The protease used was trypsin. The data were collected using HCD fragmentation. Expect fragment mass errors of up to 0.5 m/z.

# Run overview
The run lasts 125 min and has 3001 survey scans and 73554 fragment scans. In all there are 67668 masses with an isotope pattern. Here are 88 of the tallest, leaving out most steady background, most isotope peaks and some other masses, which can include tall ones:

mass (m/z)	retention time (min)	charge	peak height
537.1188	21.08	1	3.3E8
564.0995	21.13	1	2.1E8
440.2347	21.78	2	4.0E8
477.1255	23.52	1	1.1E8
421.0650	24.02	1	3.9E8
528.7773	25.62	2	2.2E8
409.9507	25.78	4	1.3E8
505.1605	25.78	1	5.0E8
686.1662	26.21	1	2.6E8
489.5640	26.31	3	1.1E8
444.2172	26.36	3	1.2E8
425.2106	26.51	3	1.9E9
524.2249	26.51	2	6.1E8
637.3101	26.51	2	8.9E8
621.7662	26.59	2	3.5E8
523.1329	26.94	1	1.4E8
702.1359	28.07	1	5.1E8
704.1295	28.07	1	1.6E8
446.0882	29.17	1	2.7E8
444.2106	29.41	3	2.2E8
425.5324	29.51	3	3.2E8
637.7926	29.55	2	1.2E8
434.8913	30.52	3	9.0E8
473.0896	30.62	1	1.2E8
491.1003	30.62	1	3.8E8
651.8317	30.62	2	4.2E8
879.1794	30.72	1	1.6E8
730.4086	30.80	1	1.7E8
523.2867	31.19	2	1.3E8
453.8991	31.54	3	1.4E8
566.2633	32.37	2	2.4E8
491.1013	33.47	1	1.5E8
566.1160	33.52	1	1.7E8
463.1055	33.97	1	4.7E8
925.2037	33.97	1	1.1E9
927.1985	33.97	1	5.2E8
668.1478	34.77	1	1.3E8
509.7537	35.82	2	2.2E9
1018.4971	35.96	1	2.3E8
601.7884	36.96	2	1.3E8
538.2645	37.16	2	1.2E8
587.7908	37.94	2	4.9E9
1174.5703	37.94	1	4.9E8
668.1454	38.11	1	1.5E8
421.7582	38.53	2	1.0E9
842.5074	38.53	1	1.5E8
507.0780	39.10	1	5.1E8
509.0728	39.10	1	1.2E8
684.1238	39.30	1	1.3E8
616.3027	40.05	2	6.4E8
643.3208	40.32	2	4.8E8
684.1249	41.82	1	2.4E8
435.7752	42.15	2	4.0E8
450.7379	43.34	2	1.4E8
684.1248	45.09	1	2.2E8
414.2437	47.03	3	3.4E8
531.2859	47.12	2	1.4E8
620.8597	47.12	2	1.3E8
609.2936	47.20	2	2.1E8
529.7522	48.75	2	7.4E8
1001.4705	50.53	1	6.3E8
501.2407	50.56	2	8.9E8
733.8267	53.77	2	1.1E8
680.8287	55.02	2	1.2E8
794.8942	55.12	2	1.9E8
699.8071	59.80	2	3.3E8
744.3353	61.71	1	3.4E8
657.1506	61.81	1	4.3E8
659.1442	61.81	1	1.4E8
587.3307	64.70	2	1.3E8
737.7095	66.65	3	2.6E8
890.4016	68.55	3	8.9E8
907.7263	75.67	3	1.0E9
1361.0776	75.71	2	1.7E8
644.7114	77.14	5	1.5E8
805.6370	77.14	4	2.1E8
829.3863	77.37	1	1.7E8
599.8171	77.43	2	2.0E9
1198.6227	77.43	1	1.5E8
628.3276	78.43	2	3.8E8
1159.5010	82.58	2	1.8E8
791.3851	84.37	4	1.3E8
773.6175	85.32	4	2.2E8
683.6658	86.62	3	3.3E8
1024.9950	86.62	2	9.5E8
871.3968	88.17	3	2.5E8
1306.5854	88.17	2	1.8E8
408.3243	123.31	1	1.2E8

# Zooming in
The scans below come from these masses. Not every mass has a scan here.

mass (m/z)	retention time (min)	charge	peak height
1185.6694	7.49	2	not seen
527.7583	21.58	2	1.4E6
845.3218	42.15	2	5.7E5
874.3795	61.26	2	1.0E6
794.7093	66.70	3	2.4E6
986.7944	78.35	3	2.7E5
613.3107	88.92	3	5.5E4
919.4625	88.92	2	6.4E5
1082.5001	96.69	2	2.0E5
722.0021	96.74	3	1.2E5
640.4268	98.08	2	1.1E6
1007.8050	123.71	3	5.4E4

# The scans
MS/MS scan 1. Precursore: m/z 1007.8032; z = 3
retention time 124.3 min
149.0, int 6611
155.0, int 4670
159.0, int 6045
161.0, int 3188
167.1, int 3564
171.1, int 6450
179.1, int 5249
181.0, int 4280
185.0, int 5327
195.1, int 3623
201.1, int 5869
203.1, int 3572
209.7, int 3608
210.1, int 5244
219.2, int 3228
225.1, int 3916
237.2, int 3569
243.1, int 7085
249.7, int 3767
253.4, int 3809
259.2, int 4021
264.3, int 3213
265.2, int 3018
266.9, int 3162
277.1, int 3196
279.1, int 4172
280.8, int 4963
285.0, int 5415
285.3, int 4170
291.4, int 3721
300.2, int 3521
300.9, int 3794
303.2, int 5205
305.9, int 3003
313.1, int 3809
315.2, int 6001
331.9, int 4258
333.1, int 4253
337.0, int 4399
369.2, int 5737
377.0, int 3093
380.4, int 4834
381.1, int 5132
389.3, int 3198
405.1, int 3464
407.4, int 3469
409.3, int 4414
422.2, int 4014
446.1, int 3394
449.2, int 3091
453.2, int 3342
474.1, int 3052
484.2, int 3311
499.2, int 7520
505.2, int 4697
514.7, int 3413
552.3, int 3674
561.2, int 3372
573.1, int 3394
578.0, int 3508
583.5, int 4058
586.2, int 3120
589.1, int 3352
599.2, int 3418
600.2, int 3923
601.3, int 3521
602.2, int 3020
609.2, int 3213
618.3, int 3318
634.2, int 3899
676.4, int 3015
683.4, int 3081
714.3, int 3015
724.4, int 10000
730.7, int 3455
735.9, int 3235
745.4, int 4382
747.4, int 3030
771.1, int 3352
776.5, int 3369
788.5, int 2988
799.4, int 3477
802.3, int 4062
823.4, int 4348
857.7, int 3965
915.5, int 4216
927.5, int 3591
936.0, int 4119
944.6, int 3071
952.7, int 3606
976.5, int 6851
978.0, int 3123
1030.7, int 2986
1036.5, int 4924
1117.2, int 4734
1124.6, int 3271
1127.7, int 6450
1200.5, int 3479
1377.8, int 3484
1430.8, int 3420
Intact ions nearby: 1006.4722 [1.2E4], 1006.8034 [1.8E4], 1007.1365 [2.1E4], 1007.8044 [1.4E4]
Peak identities: y5 (561.2), y6 (724.4), y10 (1124.6), y12 (1377.8), y14^2 (776.5), b3 (303.2), b15^2 (735.9)
Candidate: CKAGFFGDATKATATACRPCPCPYIDASR (0.30); or something else (0.70)

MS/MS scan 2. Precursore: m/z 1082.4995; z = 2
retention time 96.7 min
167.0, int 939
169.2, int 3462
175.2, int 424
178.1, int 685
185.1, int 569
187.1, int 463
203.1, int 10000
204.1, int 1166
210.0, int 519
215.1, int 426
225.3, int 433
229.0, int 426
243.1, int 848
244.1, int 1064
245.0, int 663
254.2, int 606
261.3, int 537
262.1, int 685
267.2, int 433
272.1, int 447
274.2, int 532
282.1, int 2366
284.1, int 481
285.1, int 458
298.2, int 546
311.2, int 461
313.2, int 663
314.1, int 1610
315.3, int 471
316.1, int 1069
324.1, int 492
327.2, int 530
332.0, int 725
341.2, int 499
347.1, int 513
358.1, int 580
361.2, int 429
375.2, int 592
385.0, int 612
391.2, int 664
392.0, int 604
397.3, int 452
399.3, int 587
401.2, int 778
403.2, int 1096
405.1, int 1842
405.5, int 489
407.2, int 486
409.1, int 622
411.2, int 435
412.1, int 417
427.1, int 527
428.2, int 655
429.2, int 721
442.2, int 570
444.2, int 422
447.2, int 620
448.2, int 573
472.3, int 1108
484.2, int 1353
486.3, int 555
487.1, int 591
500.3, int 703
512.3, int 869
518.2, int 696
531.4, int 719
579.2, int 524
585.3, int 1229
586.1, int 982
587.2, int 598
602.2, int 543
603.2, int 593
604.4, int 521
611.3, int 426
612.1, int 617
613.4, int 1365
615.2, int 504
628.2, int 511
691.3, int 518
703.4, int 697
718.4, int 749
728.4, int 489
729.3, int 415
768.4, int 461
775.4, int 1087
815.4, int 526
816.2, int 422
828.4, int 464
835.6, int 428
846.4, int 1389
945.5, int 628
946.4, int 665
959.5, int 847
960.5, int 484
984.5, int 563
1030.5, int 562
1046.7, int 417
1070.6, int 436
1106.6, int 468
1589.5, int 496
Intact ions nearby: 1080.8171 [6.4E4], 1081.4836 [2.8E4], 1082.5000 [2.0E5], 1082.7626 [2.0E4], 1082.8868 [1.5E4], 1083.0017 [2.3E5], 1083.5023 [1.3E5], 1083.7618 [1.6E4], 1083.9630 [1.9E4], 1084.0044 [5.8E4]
Peak identities: y2 (203.1), y3 (316.1), y5 (484.2), y8 (815.4), b3 (405.1), b4 (518.2), b7 (775.4), b8 (846.4), b9 (959.5), b10 (1106.6), y2-18 (185.1), y3-18 (298.2), y6-18 (613.4), b4-18 (500.3), b8-18 (828.4), b9 isotope (960.5)
Candidate: DEC[+57.0215]LEAGALFQDPSFPALPS (0.99)

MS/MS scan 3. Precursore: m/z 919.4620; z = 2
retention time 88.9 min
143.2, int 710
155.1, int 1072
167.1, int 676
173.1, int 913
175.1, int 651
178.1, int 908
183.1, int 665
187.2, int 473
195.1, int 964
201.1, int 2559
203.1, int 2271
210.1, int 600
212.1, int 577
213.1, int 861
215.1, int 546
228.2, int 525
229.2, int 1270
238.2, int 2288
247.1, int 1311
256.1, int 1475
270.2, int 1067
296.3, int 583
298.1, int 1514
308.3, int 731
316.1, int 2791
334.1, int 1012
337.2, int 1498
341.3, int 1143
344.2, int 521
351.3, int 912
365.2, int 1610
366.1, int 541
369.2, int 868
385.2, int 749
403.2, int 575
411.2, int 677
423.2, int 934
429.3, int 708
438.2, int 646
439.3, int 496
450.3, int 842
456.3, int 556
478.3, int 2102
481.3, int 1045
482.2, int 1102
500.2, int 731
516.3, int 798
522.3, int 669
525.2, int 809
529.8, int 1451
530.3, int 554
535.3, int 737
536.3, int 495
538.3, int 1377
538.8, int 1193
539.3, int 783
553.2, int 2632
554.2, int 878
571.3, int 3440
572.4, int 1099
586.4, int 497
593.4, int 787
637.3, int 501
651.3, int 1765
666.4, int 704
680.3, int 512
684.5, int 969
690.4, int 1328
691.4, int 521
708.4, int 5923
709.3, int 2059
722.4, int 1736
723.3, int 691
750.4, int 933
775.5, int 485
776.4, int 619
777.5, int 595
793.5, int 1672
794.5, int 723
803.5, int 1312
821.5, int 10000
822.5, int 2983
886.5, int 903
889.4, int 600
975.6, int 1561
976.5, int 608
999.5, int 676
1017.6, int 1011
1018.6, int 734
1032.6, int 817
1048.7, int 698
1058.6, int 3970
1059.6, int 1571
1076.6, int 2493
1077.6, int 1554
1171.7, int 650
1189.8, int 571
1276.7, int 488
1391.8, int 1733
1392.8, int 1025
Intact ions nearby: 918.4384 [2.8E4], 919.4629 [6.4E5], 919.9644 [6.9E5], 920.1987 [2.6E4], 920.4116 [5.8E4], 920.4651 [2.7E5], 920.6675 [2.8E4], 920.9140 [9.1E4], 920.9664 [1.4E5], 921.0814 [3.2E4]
Peak identities: y2 (247.1), y3 (334.1), y10 (1017.6), b3 (228.2), b4 (365.2), b5 (478.3), b6 (593.4), b7 (708.4), b8 (821.5), b10 (975.6), b11 (1076.6), b12 (1189.8), b13 (1276.7), b14 (1391.8), y2-18 (229.2), y4-18 (429.3), y10-18 (999.5), b3-18 (210.1), b7-18 (690.4), b8-18 (803.5), b11-18 (1058.6), b12-18 (1171.7), a2 (143.2), a4 (337.2), a5 (450.3), a7 (680.3), a8 (793.5), a11 (1048.7), b4 isotope (366.1), b7 isotope (709.3), b8 isotope (822.5), b10 isotope (976.5), y10 isotope (1018.6), b11-18 isotope (1059.6), b11 isotope (1077.6), b14 isotope (1392.8)
Candidate: AVGHLDDLPGTLSDLSDL (0.99)

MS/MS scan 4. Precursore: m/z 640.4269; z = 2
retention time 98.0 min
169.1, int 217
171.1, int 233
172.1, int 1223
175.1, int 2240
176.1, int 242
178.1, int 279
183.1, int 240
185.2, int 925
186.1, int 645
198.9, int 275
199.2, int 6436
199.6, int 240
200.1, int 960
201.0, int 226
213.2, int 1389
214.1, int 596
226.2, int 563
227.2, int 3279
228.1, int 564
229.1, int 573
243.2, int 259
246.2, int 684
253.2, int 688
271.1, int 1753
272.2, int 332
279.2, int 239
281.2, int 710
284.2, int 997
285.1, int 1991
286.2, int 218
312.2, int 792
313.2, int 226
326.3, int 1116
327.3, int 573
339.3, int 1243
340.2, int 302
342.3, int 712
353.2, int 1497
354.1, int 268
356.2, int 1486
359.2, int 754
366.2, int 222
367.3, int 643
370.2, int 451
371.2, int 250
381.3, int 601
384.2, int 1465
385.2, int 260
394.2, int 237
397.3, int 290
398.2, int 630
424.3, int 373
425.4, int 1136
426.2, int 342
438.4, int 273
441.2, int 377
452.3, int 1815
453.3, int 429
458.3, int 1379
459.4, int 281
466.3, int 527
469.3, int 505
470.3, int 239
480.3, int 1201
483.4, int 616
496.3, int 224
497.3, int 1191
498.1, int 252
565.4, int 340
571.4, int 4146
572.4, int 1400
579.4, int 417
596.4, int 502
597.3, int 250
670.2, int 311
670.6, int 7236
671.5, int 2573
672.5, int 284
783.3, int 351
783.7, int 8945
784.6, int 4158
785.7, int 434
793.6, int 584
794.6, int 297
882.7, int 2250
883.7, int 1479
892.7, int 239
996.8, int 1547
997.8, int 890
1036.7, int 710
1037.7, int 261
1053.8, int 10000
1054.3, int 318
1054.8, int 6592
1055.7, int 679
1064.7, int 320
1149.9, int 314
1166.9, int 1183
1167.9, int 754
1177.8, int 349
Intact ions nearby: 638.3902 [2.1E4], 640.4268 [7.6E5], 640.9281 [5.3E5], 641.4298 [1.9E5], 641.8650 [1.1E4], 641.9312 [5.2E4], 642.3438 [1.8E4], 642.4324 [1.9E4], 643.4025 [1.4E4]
Peak identities: y1 (175.1), y2 (246.2), y3 (359.2), y4 (458.3), y5 (571.4), y6 (670.6), y7 (783.7), y8 (882.7), y9 (996.8), y10 (1053.8), y11 (1166.9), b2 (227.2), b3 (284.2), b4 (398.2), b5 (497.3), y3-17 (342.3), y10-17 (1036.7), y11-17 (1149.9), b4-17 (381.3), b5-17 (480.3), a2 (199.2), a4 (370.2), a5 (469.3), y4 isotope (459.4), b5 isotope (498.1), y5 isotope (572.4), y6 isotope (671.5), y7 isotope (784.6), y8 isotope (883.7), y9 isotope (997.8), y10-17 isotope (1037.7), y11 isotope (1167.9)
Candidate: LLGNVLVIVLAR (0.99)

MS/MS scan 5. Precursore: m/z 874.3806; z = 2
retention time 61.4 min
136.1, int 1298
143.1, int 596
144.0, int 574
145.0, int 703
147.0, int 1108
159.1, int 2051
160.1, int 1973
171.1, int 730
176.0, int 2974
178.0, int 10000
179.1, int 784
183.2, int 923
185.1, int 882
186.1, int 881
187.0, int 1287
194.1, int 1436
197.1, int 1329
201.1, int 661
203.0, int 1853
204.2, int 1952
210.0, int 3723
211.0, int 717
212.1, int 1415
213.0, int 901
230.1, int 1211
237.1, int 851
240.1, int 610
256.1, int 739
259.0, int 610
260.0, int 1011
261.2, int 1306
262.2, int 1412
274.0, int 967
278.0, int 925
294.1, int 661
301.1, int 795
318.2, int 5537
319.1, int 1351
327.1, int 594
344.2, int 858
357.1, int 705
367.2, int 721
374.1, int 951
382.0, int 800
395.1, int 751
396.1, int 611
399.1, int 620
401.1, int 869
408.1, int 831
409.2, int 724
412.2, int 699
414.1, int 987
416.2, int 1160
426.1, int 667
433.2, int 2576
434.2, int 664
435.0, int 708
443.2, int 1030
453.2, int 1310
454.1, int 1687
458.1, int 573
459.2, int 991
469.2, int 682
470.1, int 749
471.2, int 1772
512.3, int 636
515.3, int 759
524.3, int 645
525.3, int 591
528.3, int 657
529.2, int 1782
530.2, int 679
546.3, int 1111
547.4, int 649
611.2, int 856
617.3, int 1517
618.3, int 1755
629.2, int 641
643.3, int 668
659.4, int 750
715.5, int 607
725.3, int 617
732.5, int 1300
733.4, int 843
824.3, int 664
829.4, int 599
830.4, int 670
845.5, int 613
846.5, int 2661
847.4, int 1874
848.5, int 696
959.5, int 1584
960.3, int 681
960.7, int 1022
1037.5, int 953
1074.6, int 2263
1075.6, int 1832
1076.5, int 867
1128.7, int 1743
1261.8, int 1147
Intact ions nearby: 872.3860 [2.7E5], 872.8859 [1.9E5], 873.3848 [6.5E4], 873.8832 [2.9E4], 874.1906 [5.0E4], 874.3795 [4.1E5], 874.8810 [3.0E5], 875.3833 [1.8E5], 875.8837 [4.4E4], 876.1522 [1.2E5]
Peak identities: y1 (147.0), y2 (204.2), y3 (261.2), y4 (318.2), y5 (433.2), y6 (546.3), y7 (617.3), y8 (732.5), y9 (846.5), y10 (959.5), y11 (1074.6), b2 (145.0), b3 (259.0), b4 (374.1), y4-17 (301.1), y5-17 (416.2), y6-18 (528.3), y9-17 (829.4), b4-17 (357.1), b5-18 (470.1), b5-17 (471.2), imm. W (159.1), y5 isotope (434.2), y9 isotope (847.4), y10 isotope (960.3), y11 isotope (1075.6)
Candidate: SGNDNWDLNDALDGGGK (0.99)

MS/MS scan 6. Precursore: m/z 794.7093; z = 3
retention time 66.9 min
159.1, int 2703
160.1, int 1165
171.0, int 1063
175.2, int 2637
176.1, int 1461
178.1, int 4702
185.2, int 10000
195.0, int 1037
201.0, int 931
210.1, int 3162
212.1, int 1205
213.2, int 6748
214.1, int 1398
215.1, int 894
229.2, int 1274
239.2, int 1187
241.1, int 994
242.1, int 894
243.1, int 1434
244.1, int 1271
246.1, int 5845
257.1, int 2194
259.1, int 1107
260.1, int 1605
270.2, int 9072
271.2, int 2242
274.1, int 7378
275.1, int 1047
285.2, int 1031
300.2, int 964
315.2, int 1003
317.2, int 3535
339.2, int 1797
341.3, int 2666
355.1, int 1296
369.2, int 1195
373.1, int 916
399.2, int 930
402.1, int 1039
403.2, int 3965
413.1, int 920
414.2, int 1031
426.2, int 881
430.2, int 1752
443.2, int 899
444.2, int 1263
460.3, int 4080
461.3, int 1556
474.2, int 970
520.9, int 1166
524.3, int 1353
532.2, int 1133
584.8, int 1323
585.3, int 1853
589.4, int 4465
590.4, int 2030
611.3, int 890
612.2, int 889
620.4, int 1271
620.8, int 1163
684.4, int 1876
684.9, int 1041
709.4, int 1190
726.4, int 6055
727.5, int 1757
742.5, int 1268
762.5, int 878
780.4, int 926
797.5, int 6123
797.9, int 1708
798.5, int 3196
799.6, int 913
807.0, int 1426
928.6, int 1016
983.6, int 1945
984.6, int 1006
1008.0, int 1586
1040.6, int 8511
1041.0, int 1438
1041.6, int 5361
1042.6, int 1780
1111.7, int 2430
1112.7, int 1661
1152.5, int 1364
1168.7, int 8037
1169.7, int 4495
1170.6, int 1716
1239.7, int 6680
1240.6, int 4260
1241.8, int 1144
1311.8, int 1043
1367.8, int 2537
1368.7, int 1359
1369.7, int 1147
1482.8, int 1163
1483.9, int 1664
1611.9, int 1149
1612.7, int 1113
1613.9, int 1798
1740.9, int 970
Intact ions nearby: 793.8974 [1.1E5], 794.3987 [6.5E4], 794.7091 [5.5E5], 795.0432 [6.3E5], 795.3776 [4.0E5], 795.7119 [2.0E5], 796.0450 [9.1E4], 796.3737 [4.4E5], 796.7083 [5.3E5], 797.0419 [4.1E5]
Peak identities: y1 (175.2), y2 (274.1), y3 (403.2), y4 (460.3), y5 (589.4), y6 (726.4), y7 (797.5), y8 (983.6), y9 (1040.6), y9^2 (520.9), y10 (1111.7), y11 (1168.7), y11^2 (584.8), y12 (1239.7), y12^2 (620.4), y12^3 (414.2), y14 (1367.8), y14^2 (684.4), y15 (1482.8), y16 (1611.9), y17 (1740.9), b2 (213.2), b3 (270.2), b4 (369.2), y6-17 (709.4), y7-17 (780.4), a2 (185.2), a4 (341.3), imm. W (159.1), y4 isotope (461.3), y5 isotope (590.4), y6 isotope (727.5), y8 isotope (984.6), y10 isotope (1112.7), y11 isotope (1169.7), y12 isotope (1240.6), y14 isotope (1368.7), y16 isotope (1612.7)
Candidate: VLGVC[+57.0215]LEEDGAAGAGWAHEGEVR (0.99)

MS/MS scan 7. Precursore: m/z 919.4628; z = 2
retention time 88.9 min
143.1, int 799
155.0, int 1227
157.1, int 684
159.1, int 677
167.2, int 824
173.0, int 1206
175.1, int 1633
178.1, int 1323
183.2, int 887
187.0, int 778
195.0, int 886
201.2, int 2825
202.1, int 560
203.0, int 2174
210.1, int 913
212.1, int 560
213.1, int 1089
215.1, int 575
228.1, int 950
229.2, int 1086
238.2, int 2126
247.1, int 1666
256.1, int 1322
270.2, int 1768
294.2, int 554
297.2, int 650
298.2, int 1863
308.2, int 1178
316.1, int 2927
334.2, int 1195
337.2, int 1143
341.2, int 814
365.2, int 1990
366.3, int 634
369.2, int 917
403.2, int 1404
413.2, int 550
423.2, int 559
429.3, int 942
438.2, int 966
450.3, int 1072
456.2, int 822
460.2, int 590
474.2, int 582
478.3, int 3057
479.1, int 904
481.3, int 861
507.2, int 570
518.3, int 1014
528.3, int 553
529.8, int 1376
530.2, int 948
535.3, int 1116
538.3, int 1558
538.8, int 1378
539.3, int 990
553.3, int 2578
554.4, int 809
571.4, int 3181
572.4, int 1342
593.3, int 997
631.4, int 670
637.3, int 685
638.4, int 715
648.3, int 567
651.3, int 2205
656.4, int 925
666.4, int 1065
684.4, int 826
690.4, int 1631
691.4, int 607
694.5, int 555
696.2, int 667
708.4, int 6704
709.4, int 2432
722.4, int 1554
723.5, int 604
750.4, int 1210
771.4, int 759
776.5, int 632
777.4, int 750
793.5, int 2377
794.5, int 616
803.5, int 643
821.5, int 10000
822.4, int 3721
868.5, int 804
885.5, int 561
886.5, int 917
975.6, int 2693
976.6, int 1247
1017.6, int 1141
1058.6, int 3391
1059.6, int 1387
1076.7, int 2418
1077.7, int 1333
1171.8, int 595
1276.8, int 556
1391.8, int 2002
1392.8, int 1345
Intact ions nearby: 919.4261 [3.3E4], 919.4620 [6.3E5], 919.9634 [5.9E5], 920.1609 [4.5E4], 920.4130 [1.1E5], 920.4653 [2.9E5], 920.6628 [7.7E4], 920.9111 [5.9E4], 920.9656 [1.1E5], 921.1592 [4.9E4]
Same precursor as scan 3 and at about the same time. The peaks in common include scan 3's b8, b10, b11, b13, b14, y2, y3 and y10.
Peak identities: y2 (247.1), y3 (334.2), y10 (1017.6), b3 (228.1), b4 (365.2), b5 (478.3), b6 (593.3), b7 (708.4), b8 (821.5), b10 (975.6), b11 (1076.7), b13 (1276.8), b14 (1391.8), y2-18 (229.2), y4-18 (429.3), y6-18 (631.4), b3-18 (210.1), b5-18 (460.2), b7-18 (690.4), b8-18 (803.5), b11-18 (1058.6), b12-18 (1171.8), a2 (143.1), a4 (337.2), a5 (450.3), a8 (793.5), b4 isotope (366.3), b5 isotope (479.1), b7 isotope (709.4), b8 isotope (822.4), b10 isotope (976.6), b11-18 isotope (1059.6), b11 isotope (1077.7), b14 isotope (1392.8)
Candidate: AVGHLDDLPGTLSDLSDL (0.99)

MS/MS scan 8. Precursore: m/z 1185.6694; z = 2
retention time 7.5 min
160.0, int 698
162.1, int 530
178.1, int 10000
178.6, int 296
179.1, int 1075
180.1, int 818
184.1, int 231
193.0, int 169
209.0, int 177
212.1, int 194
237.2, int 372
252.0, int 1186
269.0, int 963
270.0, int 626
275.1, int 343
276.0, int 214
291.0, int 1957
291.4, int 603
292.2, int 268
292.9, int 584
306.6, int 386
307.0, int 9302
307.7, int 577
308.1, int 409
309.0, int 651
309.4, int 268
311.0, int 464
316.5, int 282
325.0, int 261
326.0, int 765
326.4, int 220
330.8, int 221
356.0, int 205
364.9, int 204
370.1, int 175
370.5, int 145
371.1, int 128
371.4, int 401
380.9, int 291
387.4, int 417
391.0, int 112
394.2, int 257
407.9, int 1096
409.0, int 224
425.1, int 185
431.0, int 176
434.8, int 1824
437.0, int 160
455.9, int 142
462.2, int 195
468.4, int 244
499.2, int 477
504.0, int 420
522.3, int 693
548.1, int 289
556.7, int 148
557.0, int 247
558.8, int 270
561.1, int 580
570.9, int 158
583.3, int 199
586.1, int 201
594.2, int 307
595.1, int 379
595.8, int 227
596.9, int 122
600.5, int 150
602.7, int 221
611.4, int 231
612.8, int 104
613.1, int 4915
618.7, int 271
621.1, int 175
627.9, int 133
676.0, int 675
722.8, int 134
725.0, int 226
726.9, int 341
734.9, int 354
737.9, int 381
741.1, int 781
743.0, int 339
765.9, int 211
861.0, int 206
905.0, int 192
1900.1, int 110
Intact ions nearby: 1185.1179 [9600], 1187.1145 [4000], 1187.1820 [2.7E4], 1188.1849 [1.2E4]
Peak identities: -
Candidate: no reliable match

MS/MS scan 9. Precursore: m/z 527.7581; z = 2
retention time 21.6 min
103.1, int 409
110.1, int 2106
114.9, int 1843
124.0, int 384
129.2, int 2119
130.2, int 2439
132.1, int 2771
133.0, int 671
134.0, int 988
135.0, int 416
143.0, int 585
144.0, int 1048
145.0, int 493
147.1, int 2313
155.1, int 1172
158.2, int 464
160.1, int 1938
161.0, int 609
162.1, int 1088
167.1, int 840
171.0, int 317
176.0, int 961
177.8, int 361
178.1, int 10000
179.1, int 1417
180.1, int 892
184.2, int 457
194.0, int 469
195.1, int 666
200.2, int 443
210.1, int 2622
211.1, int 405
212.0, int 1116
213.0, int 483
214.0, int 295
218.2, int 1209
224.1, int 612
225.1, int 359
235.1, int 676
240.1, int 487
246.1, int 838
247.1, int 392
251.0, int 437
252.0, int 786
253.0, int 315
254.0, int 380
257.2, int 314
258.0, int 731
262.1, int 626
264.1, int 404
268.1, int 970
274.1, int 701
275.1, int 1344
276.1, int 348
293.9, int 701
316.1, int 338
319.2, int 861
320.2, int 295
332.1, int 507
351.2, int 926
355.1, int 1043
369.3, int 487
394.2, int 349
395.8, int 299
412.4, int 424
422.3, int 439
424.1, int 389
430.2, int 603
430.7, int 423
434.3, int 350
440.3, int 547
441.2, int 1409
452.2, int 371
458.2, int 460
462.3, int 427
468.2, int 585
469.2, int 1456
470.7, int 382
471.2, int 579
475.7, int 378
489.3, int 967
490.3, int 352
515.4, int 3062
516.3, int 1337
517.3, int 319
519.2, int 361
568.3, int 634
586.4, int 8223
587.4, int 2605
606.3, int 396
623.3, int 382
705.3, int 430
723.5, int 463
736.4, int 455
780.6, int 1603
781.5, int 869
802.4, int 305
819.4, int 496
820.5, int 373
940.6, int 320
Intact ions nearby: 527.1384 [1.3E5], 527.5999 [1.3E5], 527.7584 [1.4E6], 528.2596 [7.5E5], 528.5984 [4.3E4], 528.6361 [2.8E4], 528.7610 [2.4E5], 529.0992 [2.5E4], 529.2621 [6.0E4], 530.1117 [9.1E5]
Peak identities: y1 (147.1), y2 (218.2), y3 (319.2), y5 (489.3), y6 (586.4), y7 (723.5), y9 (940.6), b2 (275.1), b3 (332.1), b4 (469.2), b6 (623.3), b7 (736.4), y1-18 (129.2), y1-17 (130.2), y2-18 (200.2), b2-18 (257.2), b2-17 (258.0), b4-17 (452.2), b6-17 (606.3), b8-18 (819.4), a4 (441.2), imm. H (110.1), y5 isotope (490.3), y6 isotope (587.4)
Candidate: NC[+57.0215]GHPGITAK (0.99)

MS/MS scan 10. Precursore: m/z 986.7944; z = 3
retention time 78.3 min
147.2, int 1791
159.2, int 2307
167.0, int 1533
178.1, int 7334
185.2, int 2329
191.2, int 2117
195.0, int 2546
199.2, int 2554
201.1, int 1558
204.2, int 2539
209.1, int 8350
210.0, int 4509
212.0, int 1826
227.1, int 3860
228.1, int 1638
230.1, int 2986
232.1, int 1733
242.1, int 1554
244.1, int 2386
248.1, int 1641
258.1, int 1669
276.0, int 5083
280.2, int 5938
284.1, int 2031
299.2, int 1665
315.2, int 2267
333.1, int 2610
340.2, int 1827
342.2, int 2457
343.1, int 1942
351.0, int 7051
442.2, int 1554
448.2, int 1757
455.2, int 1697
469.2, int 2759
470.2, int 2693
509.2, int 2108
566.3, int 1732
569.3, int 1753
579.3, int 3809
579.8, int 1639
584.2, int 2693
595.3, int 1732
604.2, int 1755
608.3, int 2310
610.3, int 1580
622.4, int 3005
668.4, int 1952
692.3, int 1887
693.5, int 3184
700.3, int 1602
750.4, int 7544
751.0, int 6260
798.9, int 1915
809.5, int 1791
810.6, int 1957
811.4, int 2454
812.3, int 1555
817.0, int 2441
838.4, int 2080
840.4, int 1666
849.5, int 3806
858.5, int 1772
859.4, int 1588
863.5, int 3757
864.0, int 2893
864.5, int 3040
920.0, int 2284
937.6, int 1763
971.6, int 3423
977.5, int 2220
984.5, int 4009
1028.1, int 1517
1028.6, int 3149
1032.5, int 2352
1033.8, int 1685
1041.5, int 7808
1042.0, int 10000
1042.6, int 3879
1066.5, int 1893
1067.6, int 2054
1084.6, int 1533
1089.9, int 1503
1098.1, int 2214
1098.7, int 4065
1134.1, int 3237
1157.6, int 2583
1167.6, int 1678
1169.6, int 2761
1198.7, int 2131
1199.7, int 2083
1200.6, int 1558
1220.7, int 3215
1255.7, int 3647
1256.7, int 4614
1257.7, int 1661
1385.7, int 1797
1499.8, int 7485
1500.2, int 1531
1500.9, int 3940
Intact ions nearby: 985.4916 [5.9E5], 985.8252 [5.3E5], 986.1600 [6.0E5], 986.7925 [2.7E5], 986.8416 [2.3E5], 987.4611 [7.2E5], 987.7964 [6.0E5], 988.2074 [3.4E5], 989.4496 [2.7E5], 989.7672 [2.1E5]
Peak identities: y2 (191.2), y3 (351.0), y5 (509.2), y6 (622.4), y7 (693.5), b2 (209.1), b3 (280.2), b5 (448.2), b6 (608.3), b8 (858.5), b9 (971.6), b10 (1028.6), b11 (1157.6), b11^2 (579.3), b12 (1256.7), b14 (1499.8), b14^2 (750.4), b15^2 (798.9), b16^2 (863.5), b17^2 (920.0), b18^2 (984.5), b20^2 (1041.5), b21^2 (1098.1), y3-18 (333.1), b8-18 (840.4), b20-18^2 (1032.5), b12 isotope (1257.7)
Candidate: AHAPAC[+57.0215]HLLGEVQDPELEGGLAAISAC[+57.0215]DG (0.99)

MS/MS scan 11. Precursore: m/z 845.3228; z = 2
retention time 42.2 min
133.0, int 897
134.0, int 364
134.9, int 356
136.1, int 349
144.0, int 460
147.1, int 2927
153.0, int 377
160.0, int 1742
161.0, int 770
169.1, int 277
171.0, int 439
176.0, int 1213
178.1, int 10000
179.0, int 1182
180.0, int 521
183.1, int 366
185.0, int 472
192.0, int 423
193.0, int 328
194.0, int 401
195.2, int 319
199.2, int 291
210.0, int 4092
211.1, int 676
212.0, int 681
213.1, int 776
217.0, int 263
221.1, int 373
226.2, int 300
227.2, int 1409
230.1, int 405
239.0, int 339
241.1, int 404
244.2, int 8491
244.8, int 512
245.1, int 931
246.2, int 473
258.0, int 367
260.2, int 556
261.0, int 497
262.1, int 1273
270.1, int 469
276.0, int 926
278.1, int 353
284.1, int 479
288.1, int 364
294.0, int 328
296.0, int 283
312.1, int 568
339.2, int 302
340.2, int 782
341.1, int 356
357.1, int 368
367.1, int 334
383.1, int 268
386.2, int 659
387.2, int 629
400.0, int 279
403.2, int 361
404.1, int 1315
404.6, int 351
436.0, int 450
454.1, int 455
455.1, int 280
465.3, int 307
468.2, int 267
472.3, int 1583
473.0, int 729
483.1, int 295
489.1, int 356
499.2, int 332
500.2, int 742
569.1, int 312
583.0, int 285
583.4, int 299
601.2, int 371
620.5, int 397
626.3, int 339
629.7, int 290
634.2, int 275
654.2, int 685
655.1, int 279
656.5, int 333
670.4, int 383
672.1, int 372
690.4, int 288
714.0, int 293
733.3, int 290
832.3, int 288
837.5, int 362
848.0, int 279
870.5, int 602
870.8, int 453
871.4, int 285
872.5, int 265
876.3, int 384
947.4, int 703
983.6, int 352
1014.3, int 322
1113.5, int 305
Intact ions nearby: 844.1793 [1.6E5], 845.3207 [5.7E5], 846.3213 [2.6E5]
Peak identities: y1 (147.1), y2 (244.2), y3 (404.1), b2 (276.0), b8 (876.3), y2-17 (227.2), y4-18 (499.2), y4-17 (500.2), b2-18 (258.0)
Candidate: DC[+57.0215]PDGSDEAPEIC[+57.0215]PQ (0.60); or something else (0.40)

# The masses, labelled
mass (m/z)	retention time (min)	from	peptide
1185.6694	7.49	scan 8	not assigned
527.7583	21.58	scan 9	NC[+57.0215]GHPGITAK
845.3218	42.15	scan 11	DC[+57.0215]PDGSDEAPEIC[+57.0215]PQ (uncertain)
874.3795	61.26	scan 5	SGNDNWDLNDALDGGGK
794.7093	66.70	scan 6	VLGVC[+57.0215]LEEDGAAGAGWAHEGEVR
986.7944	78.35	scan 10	AHAPAC[+57.0215]HLLGEVQDPELEGGLAAISAC[+57.0215]DG
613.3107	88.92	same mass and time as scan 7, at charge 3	AVGHLDDLPGTLSDLSDL
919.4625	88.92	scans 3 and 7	AVGHLDDLPGTLSDLSDL
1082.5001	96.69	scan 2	DEC[+57.0215]LEAGALFQDPSFPALPS
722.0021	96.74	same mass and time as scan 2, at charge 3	DEC[+57.0215]LEAGALFQDPSFPALPS
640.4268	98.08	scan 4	LLGNVLVIVLAR
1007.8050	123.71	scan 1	CKAGFFGDATKATATACRPCPCPYIDASR (only a guess)